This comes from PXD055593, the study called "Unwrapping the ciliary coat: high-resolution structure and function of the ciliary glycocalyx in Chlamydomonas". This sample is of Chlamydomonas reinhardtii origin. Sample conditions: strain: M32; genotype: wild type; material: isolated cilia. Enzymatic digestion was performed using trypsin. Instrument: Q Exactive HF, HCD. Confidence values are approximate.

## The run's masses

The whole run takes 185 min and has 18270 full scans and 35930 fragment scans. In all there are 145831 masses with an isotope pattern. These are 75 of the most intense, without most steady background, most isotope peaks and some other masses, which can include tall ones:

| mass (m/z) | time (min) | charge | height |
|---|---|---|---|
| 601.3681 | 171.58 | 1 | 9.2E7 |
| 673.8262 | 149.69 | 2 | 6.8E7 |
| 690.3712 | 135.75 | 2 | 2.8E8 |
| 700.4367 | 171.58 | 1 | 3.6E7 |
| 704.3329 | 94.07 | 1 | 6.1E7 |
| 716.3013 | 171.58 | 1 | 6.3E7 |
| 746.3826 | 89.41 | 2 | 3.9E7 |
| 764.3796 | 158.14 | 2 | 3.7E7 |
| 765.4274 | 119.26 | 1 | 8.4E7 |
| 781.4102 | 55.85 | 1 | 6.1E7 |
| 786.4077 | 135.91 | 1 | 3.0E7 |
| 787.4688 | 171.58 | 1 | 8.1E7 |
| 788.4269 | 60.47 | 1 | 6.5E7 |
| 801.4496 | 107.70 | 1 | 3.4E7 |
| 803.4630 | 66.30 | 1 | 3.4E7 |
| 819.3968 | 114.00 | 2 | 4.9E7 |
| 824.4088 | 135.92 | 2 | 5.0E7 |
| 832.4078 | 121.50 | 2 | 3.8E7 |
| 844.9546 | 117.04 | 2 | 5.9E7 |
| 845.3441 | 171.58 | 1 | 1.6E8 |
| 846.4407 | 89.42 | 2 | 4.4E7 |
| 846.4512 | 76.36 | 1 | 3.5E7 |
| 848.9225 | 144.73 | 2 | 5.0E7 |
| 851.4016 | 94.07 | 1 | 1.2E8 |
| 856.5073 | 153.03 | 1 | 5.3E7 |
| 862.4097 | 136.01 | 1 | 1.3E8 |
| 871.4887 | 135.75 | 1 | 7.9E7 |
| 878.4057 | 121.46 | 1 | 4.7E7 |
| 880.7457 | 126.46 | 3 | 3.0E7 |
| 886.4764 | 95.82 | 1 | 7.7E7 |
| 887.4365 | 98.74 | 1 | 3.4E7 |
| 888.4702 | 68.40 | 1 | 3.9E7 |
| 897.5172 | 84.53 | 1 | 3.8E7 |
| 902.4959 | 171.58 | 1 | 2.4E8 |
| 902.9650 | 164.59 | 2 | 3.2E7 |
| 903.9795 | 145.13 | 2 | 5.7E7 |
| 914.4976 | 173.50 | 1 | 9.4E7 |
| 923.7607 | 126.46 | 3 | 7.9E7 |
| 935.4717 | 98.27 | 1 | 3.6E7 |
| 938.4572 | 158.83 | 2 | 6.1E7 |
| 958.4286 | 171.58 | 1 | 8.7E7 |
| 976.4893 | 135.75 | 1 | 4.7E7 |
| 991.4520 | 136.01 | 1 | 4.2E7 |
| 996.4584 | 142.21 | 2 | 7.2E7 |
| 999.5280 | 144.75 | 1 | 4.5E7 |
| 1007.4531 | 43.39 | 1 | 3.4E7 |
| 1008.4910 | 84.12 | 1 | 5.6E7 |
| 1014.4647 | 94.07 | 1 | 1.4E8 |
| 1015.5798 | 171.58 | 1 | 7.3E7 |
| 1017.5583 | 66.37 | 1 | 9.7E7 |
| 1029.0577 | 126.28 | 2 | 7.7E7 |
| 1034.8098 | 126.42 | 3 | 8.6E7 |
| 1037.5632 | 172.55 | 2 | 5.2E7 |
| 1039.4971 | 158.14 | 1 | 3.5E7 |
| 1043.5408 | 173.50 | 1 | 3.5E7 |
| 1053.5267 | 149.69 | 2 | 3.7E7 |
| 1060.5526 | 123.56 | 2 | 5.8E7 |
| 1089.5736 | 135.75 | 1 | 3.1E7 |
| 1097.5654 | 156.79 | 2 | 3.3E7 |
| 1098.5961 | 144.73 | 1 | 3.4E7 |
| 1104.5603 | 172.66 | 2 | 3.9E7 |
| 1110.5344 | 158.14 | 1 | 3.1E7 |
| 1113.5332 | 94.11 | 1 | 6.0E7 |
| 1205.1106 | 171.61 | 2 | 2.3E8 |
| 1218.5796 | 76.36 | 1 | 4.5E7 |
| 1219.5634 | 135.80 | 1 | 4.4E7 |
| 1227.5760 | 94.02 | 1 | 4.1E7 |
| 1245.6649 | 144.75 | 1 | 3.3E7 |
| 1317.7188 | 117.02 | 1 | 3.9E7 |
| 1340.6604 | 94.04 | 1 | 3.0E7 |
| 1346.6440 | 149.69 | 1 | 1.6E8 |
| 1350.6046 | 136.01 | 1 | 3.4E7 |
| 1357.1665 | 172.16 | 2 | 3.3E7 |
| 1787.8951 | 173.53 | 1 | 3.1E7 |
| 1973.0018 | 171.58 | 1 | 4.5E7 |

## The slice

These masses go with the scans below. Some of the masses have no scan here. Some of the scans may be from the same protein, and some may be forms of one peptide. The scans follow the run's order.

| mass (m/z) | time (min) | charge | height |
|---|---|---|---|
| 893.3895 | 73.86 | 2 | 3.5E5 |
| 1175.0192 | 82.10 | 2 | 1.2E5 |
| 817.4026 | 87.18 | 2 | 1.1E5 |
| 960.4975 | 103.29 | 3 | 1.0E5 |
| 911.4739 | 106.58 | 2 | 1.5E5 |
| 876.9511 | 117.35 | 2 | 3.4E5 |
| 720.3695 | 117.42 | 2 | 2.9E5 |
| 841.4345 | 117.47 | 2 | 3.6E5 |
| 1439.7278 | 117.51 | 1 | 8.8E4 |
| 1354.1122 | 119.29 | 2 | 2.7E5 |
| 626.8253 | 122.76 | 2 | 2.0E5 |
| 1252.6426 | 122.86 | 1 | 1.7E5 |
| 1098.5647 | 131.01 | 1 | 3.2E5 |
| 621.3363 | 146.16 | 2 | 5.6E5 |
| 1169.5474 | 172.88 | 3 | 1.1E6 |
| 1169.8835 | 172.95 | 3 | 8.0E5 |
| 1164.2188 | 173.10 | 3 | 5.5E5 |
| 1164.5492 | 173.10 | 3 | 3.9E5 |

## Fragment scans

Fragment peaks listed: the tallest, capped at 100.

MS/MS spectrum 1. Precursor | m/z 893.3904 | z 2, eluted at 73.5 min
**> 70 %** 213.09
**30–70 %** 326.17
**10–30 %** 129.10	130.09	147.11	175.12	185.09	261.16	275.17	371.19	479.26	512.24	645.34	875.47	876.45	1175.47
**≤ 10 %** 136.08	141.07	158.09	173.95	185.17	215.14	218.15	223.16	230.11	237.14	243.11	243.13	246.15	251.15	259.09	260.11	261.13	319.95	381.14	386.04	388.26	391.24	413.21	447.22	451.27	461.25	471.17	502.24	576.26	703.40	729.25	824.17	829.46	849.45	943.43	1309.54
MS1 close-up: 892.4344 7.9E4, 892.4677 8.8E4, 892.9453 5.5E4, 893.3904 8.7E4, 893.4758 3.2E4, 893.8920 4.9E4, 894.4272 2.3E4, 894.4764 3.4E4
Hits: {"ADPDLVPDEEEEGEGGK": "90%"}
Fragment annotation:
147.11  y1
129.10  y1-H2O
1175.47  y11
261.16  y3
512.24  b5
130.09  y1-NH3
447.22  y5
576.26  y6
381.14  b4-H2O

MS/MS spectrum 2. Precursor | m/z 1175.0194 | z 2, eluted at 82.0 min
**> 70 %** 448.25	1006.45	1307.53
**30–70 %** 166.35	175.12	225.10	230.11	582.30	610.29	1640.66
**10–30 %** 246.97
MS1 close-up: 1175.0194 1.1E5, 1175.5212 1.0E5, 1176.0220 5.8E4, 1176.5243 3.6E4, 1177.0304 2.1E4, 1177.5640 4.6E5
Hits: {"TGAVGSHVFADGEDGEEQDVSSR": "90%"}
Fragment annotation:
448.25  y4
1307.53  y12
1006.45  y9
1640.66  y15
610.29  b7
230.11  b3
225.10  SH internal
175.12  y1

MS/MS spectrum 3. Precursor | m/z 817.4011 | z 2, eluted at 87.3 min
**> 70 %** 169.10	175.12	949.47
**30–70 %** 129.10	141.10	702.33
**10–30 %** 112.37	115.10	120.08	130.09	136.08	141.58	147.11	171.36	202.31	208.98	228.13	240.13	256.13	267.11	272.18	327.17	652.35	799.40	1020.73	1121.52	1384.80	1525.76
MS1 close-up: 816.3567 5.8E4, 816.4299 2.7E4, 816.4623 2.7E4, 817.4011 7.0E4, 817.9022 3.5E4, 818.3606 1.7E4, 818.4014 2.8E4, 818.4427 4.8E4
Hits: {"APASSVGDPAEYGTGVR": "90%"}
Fragment annotation:
949.47  y9
169.10  b2
175.12  y1
141.10  a2
1121.52  y11
256.13  PAS internal
327.17  b4
240.13  b3
652.35  y6
136.08  Y immonium

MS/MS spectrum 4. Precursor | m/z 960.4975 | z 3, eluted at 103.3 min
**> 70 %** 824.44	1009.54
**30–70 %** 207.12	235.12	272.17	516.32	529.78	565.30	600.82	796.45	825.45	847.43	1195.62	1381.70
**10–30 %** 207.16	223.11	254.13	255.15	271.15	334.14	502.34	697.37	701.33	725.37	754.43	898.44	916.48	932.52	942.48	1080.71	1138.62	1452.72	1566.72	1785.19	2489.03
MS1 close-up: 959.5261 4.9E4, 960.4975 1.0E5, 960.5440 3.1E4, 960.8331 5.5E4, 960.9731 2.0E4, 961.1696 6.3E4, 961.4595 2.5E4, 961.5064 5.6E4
Hits: {"NRPGTAGAVPHAALNAWGEPSAPAAVGSPR": "90%"}
Fragment annotation:
824.44  b9
1009.54  y11
796.45  a9
235.12  PH internal
272.17  y2
565.30  b12++
529.78  b11++
1195.62  y13
825.45  y9
207.12  PH-CO internal
1381.70  y14
600.82  b13++
725.37  b8
754.43  y8
254.13  b2-NH3
1452.72  y15
271.15  b2
255.15  y2-NH3

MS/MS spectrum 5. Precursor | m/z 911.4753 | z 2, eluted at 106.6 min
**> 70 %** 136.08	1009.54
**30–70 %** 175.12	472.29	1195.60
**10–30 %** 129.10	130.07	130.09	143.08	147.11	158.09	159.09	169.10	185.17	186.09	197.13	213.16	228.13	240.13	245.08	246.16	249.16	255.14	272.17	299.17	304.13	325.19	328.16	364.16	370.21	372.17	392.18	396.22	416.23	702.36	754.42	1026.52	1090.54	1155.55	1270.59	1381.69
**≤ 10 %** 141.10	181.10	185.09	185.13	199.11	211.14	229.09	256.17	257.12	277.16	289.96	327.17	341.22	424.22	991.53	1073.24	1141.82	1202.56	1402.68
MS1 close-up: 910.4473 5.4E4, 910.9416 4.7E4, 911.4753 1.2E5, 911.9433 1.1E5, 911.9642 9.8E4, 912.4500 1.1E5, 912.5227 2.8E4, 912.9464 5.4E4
Compared with scan 4, the neutral mass is about 1057.53 Da lighter. The peaks in common include that scan's y2, y8, y11, y13 and y14.
Hits: {"AALNAWGEPSAPAAVGSPR": "99%"}
Fragment annotation:
1009.54  y11
175.12  y1
1195.60  y13
272.17  y2
416.23  y4
299.17  ALN internal
1381.69  y14
228.13  AVG internal
754.42  y8
159.09  W immonium
158.09  y1-NH3
255.14  y2-NH3
240.13  APA internal
396.22  PAAVG internal
143.08  b2
372.17  NAW internal
370.21  b4
256.17  b3
327.17  SAPA internal
991.53  y11-H2O
424.22  b5-NH3

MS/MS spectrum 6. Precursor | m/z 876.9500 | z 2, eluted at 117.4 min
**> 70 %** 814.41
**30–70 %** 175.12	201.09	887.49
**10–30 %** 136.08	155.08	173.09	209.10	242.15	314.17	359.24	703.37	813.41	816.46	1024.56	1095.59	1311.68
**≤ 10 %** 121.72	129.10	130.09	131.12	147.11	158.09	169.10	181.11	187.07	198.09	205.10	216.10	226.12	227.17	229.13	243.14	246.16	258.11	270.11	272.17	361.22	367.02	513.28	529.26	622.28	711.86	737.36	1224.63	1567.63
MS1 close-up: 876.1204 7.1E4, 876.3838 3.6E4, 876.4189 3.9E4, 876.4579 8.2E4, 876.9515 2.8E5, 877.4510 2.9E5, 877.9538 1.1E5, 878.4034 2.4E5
Hits: {"AELQSEAHALSQELAR": "99%"}
Fragment annotation:
201.09  b2
175.12  y1
887.49  y8
1024.56  y9
703.37  y6
1311.68  y12
1095.59  y10
173.09  a2
816.46  y7
242.15  LQ internal
209.10  AH internal
314.17  b3
359.24  y3
1224.63  y11
198.09  QS-H2O internal
711.86  y13-NH3++
246.16  y2
158.09  y1-NH3
529.26  b5
258.11  QE internal
216.10  QS internal
243.14  EL internal
181.11  AH-CO internal
229.13  y2-NH3

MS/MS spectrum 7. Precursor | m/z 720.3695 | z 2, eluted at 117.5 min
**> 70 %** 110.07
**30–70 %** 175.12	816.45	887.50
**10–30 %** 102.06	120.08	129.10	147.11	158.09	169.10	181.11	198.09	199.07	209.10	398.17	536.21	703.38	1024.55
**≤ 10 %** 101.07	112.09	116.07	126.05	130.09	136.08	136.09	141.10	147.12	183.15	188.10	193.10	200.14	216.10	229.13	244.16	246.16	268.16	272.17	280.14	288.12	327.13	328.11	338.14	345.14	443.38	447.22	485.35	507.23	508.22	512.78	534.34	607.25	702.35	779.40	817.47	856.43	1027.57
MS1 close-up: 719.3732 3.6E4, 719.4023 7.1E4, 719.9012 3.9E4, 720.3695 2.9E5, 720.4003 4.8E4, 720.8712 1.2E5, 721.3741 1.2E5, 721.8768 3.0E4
Compared with scan 6, this peptide measures about 313.16 Da lighter. The peaks in common include that scan's y1, y2, y6, y7, y8 and y9. Shifted by that mass: scan 6's b5 to 216.10 (b2 here).
Hits: {"QSEAHALSQELAR": "99%"}
Fragment annotation:
110.07  H immonium
175.12  y1
887.50  y8
816.45  y7
703.38  y6
536.21  b5-NH3
209.10  AH internal
198.09  b2-H2O
102.06  E immonium
181.11  AH-CO internal
158.09  y1-NH3
398.17  b4-H2O
199.07  b2-NH3
1024.55  y9
101.07  a1
327.13  b3-H2O
345.14  b3
216.10  b2
280.14  AHA internal
112.09  R-NH3 immonium
512.78  y9++
246.16  y2
338.14  EAH internal
607.25  b6-NH3
328.11  b3-NH3
288.12  SEA internal
229.13  y2-NH3
188.10  a2

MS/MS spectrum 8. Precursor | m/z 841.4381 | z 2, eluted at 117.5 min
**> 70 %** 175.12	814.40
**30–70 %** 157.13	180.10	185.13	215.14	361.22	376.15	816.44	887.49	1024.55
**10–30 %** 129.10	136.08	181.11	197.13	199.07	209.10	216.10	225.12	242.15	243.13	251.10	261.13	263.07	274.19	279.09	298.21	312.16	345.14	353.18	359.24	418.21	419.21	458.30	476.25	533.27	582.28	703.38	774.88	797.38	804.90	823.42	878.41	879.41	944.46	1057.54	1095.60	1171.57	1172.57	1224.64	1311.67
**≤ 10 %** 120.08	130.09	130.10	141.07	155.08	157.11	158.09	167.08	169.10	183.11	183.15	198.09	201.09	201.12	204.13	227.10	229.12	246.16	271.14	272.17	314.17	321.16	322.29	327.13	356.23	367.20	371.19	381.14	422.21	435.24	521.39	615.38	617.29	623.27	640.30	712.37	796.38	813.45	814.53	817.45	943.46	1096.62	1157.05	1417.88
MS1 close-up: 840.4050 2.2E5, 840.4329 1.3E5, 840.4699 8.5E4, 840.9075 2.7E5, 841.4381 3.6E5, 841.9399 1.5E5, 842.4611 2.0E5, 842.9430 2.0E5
Relative to scan 6, the neutral mass is about 71.02 Da lighter. Recurring here: that scan's y2, y3, y6, y8, y9, y10, y11 and y12.
Hits: {"ELQSEAHALSQELAR": "99%"}
Fragment annotation:
175.12  y1
887.49  y8
215.14  a2
1024.55  y9
1095.60  y10
703.38  y6
243.13  b2
1311.67  y12
225.12  b2-H2O
353.18  b3-H2O
359.24  y3
345.14  QSE internal
1224.64  y11
158.09  y1-NH3
371.19  b3
640.30  b6-H2O
327.13  QSE-H2O internal
157.11  y1-H2O
314.17  ELA internal
246.16  y2

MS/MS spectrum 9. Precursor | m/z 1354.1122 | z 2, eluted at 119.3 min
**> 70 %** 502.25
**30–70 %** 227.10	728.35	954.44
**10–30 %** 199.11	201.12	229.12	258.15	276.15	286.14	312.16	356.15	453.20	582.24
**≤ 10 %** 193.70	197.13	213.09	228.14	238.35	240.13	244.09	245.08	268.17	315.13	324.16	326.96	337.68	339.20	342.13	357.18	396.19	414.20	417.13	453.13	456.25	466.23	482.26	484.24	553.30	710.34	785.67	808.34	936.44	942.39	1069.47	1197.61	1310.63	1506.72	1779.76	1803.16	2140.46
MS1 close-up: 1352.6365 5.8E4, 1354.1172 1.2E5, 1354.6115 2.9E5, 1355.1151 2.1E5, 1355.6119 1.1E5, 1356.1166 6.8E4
Hits: {"DLGLGAADDDEEPVAAVDPEPEPEEK": "90%"}
Fragment annotation:
502.25  y4
954.44  y8
728.35  y6
227.10  EP internal
286.14  b3
356.15  EEP internal
276.15  y2
453.20  PEPE internal
312.16  VDP internal
201.12  a2
229.12  b2
258.15  a3
199.11  EP-CO internal
1506.72  y14
197.13  PV internal
1069.47  y9
1310.63  y12
553.30  PVAAVD internal
315.13  GAAD internal
710.34  y6-H2O
342.13  DPE internal
484.24  y4-H2O
417.13  ADDD internal
357.18  AAVD internal
268.17  PVA internal
339.20  PVAA internal
936.44  y8-H2O
456.25  b5
245.08  DE internal
324.16  PEP internal
228.14  GLG internal
213.09  DP internal

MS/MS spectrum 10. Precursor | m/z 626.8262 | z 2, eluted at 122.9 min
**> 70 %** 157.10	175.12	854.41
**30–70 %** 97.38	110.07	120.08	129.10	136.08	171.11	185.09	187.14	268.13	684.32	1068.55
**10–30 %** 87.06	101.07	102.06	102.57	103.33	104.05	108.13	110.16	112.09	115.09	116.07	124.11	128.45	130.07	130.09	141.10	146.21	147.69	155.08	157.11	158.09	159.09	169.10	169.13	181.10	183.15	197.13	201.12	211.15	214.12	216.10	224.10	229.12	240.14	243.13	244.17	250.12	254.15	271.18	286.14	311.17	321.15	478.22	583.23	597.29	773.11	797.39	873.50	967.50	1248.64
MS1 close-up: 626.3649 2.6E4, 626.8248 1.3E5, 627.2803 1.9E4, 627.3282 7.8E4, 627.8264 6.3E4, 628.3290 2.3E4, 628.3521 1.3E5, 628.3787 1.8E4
Hits: {"SPTIGLSQMYR": "99%"}
Fragment annotation:
175.12  y1
157.10  a2
854.41  y7
185.09  b2
268.13  b3-H2O
136.08  Y immonium
684.32  y5
1068.55  y9
967.50  y8
158.09  y1-NH3
101.07  Q immonium
797.39  y6
112.09  R-NH3 immonium
321.15  y2-NH3
157.11  y1-H2O
286.14  b3
104.05  M immonium
597.29  y4

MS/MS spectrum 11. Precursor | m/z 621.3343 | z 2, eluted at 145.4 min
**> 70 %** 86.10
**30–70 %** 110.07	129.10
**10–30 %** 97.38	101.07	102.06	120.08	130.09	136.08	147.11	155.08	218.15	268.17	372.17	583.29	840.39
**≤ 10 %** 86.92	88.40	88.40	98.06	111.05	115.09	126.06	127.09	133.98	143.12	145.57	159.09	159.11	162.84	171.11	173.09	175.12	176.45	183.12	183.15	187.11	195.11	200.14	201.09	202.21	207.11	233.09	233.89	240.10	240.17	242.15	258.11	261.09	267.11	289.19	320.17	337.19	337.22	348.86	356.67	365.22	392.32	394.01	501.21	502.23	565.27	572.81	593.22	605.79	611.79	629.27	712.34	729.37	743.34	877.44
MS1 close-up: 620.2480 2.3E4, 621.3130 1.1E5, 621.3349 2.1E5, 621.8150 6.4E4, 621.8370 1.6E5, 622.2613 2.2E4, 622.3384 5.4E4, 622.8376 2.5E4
Hits: {"PPGLSMEQLAAK": "99%"}
Fragment annotation:
86.10  L/I immonium
129.10  y1-H2O
147.11  y1
130.09  y1-NH3
102.06  E immonium
840.39  b8
218.15  y2
101.07  Q immonium
583.29  b6
268.17  PGL internal
877.44  y8
289.19  y3
337.22  a4
712.34  b7
572.81  y11++
200.14  y2-H2O
365.22  b4
195.11  b2
502.23  MEQL internal

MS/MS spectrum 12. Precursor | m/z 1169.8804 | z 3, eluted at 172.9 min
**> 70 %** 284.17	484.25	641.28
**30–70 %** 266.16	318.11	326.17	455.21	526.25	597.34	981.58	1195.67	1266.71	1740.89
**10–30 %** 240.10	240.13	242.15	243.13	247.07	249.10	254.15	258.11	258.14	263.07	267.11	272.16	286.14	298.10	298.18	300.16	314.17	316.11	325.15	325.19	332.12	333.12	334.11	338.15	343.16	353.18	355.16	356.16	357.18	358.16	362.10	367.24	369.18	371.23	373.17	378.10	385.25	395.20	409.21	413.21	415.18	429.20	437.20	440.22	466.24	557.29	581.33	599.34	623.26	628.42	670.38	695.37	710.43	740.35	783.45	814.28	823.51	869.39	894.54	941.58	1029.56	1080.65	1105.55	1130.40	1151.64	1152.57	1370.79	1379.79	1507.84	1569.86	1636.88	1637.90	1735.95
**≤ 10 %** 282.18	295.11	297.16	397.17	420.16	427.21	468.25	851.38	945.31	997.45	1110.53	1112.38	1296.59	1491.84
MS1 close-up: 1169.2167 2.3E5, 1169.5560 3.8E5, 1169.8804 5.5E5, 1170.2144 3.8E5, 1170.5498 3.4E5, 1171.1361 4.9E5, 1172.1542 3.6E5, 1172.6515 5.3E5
Hits: {"AMDM[+15.9949]DSFMGQPDLEADVEQLADVSALLIAEHK picked at isotope +2": "50%", "AM[+15.9949]DMDSFMGQPDLEADVEQLADVSALLIAEHK picked at isotope +2": "35%", "AMDMDSFM[+15.9949]GQPDLEADVEQLADVSALLIAEHK picked at isotope +2": "10%"}
Fragment annotation (best match):
284.17  y2
641.28  PDLEAD internal
484.25  y4
266.16  y2-H2O
455.21  PDLE internal
326.17  PDL internal
318.11  b3
1266.71  y12
597.34  y5
1195.67  y11
981.58  y9
526.25  PDLEA internal
710.43  y6
395.20  y3-H2O
338.15  AEH internal
1080.65  y10
894.54  y8
1130.40  b10
413.21  y3
272.16  SAL internal
1379.79  y13
429.20  DLEA internal
316.11  EAD internal
240.13  VSA-H2O internal
823.51  y7
1636.88  y15
1735.95  y16
373.17  ADVS internal
314.17  LEA internal
286.14  ADV internal
357.18  VEQ internal
378.10  DM[+15.9949]D internal
1507.84  y14
466.24  y4-H2O
415.18  EADV internal
254.15  SAL-H2O internal
298.10  EAD-H2O internal
385.25  SALL internal
371.23  VSAL internal
300.16  LAD internal
814.28  b7
358.16  DLE internal
258.14  VSA internal
1112.38  b10-H2O
945.31  b8

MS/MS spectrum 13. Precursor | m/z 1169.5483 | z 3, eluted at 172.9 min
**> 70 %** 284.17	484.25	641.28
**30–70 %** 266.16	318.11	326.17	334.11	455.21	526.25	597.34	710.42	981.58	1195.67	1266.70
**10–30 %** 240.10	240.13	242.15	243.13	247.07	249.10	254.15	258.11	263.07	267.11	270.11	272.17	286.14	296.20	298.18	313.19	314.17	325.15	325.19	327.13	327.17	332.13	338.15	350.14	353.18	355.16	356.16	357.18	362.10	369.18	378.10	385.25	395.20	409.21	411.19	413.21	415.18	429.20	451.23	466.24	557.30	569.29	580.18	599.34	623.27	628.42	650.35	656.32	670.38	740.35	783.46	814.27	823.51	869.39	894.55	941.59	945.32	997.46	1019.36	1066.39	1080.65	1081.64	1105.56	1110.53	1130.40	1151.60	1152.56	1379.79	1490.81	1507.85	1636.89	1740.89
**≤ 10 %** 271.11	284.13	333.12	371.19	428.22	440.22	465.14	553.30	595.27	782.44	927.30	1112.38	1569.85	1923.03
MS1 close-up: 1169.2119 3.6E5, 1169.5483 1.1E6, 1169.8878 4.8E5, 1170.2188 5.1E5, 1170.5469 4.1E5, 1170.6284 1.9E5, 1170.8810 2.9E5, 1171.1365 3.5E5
Hits: {"AM[+15.9949]DMDSFMGQPDLEADVEQLADVSALLIAEHK picked at isotope +1": "50%", "AMDM[+15.9949]DSFMGQPDLEADVEQLADVSALLIAEHK picked at isotope +1": "50%"}
Fragment annotation (best match):
284.17  y2
641.28  PDLEAD internal
484.25  y4
455.21  PDLE internal
1266.70  y12
326.17  PDL internal
981.58  y9
266.16  y2-H2O
597.34  y5
1195.67  y11
334.11  b3
526.25  PDLEA internal
710.42  y6
1080.65  y10
395.20  y3-H2O
1130.40  b10
823.51  y7
1636.89  y15
894.55  y8
1379.79  y13
413.21  y3
338.15  AEH internal
429.20  DLEA internal
945.32  b8
1490.81  y14-NH3
466.24  y4-H2O
1066.39  b10-CH4SO
1507.85  y14
415.18  EADV internal
814.27  b7
353.18  EQL-H2O internal
286.14  ADV internal
357.18  VEQ internal
270.11  b3-CH4SO
314.17  LEA internal
385.25  SALL internal
350.14  DSF internal
580.18  b5
451.23  IAEH internal
362.10  DMD internal
332.13  DSF-H2O internal
313.19  QLA internal
428.22  QLAD internal
371.19  EQL internal
1112.38  b10-H2O
465.14  b4
927.30  b8-H2O

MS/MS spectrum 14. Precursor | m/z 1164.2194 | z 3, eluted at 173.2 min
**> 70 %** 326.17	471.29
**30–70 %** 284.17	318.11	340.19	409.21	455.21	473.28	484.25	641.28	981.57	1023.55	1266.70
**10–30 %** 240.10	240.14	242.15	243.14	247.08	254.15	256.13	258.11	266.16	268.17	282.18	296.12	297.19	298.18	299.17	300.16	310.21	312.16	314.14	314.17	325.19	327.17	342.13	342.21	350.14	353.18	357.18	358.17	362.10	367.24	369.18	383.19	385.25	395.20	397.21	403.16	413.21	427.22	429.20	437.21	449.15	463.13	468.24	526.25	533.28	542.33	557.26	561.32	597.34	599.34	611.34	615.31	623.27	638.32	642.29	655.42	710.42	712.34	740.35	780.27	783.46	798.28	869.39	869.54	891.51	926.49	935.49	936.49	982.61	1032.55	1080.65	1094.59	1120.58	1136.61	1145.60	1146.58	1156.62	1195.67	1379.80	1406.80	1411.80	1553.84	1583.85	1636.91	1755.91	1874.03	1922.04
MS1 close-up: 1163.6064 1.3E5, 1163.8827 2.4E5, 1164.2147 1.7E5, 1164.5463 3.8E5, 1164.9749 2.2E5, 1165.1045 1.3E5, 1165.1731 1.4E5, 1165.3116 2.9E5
Hits: {"AMDMDSFMGQPDLEADVEQLADVSALLIAEHK picked at isotope +1": "85%"}
Fragment annotation:
326.17  PDL internal
284.17  y2
641.28  PDLEAD internal
484.25  y4
318.11  b3
1266.70  y12
455.21  PDLE internal
981.57  y9
266.16  y2-H2O
300.16  LAD internal
1195.67  y11
597.34  y5
299.17  y5++
710.42  y6
1080.65  y10
413.21  y3
1636.91  y15
1379.80  y13
780.27  b7-H2O
395.20  y3-H2O
449.15  b4
429.20  DLEA internal
350.14  DSF internal
362.10  DMD internal
798.28  b7
1922.04  y18
357.18  VEQ internal
526.25  PDLEA internal
314.17  LEA internal

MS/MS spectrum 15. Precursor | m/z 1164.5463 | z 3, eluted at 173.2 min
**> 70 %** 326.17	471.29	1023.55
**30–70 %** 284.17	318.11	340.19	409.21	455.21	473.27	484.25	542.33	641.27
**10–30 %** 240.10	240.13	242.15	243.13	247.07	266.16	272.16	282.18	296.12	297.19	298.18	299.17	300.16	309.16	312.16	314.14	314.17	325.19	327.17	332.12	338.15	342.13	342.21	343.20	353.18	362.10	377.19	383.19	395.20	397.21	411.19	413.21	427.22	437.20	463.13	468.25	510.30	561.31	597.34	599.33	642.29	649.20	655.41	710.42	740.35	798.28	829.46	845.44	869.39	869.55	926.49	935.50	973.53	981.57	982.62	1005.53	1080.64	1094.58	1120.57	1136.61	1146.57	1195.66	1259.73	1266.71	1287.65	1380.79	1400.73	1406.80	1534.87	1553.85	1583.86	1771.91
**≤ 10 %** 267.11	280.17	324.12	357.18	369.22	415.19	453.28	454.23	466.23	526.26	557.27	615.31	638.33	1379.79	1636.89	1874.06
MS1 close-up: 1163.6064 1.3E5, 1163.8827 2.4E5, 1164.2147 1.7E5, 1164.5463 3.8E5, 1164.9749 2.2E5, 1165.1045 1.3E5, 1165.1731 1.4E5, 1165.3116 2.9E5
Hits: {"AMDMDSFMGQPDLEADVEQLADVSALLIAEHK picked at isotope +2": "55%", "AMDMDSFMGQ[+0.9840]PDLEADVEQLADVSALLIAEHK picked at isotope +1": "30%", "AMDMDSFMGQPDLEADVEQ[+0.9840]LADVSALLIAEHK picked at isotope +1": "10%"}
Fragment annotation (best match):
484.25  y4
284.17  y2
318.11  b3
597.34  y5
266.16  y2-H2O
1266.71  y12
981.57  y9
395.20  y3-H2O
413.21  y3
1195.66  y11
1080.64  y10
710.42  y6
1380.79  y13 M+1
299.17  y5++
798.28  b7
1636.89  y15
1379.79  y13
466.23  y4-H2O

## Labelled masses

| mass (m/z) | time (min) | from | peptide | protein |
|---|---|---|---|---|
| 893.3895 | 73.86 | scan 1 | ADPDLVPDEEEEGEGGK | Uncharacterized protein (A0A2K3DDM6) |
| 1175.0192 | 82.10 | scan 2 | TGAVGSHVFADGEDGEEQDVSSR | Uncharacterized protein (A0A2K3DDM6) |
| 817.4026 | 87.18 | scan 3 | APASSVGDPAEYGTGVR | Uncharacterized protein (A0A2K3DDM6) |
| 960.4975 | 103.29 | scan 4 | NRPGTAGAVPHAALNAWGEPSAPAAVGSPR | Uncharacterized protein (A0A2K3DDM6) |
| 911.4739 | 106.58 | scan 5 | AALNAWGEPSAPAAVGSPR | Uncharacterized protein (A0A2K3DDM6) |
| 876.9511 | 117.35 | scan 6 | AELQSEAHALSQELAR | Uncharacterized protein (A0A2K3DDM6) |
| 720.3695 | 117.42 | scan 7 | QSEAHALSQELAR | Uncharacterized protein (A0A2K3DDM6) |
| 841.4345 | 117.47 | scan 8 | ELQSEAHALSQELAR | Uncharacterized protein (A0A2K3DDM6) |
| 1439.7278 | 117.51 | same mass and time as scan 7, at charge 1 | QSEAHALSQELAR | Uncharacterized protein (A0A2K3DDM6) |
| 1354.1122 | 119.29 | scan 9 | DLGLGAADDDEEPVAAVDPEPEPEEK | Uncharacterized protein (A0A2K3DDM6) |
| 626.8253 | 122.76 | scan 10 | SPTIGLSQMYR | Uncharacterized protein (A0A2K3DDM6) |
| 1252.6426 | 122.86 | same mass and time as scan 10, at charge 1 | SPTIGLSQMYR | Uncharacterized protein (A0A2K3DDM6) |
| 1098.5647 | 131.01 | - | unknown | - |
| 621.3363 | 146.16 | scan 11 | PPGLSMEQLAAK | Uncharacterized protein (A0A2K3DDM6) |
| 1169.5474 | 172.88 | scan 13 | AM[+15.9949]DMDSFMGQPDLEADVEQLADVSALLIAEHK picked at isotope +1 (site uncertain) | Uncharacterized protein (A0A2K3DDM6) |
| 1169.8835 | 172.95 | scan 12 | AMDM[+15.9949]DSFMGQPDLEADVEQLADVSALLIAEHK picked at isotope +2 (site uncertain) | Uncharacterized protein (A0A2K3DDM6) |
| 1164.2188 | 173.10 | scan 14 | AMDMDSFMGQPDLEADVEQLADVSALLIAEHK picked at isotope +1 | Uncharacterized protein (A0A2K3DDM6) |
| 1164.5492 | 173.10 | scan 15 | AMDMDSFMGQPDLEADVEQLADVSALLIAEHK picked at isotope +2 (uncertain) | Uncharacterized protein (A0A2K3DDM6) |

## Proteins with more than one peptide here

- Scans 1, 2, 3, 4, 5, 6, 7, 8, 9, 10, 11, 12, 13, 14 and 15: 12 peptides of Uncharacterized protein (CHLRE_09g389150v5, A0A2K3DDM6). These scans cover residues 66-95, 187-197, 239-254, 341-352, 463-494, 497-519, 530-546, 668-684 and 886-911 of its 1287 residues.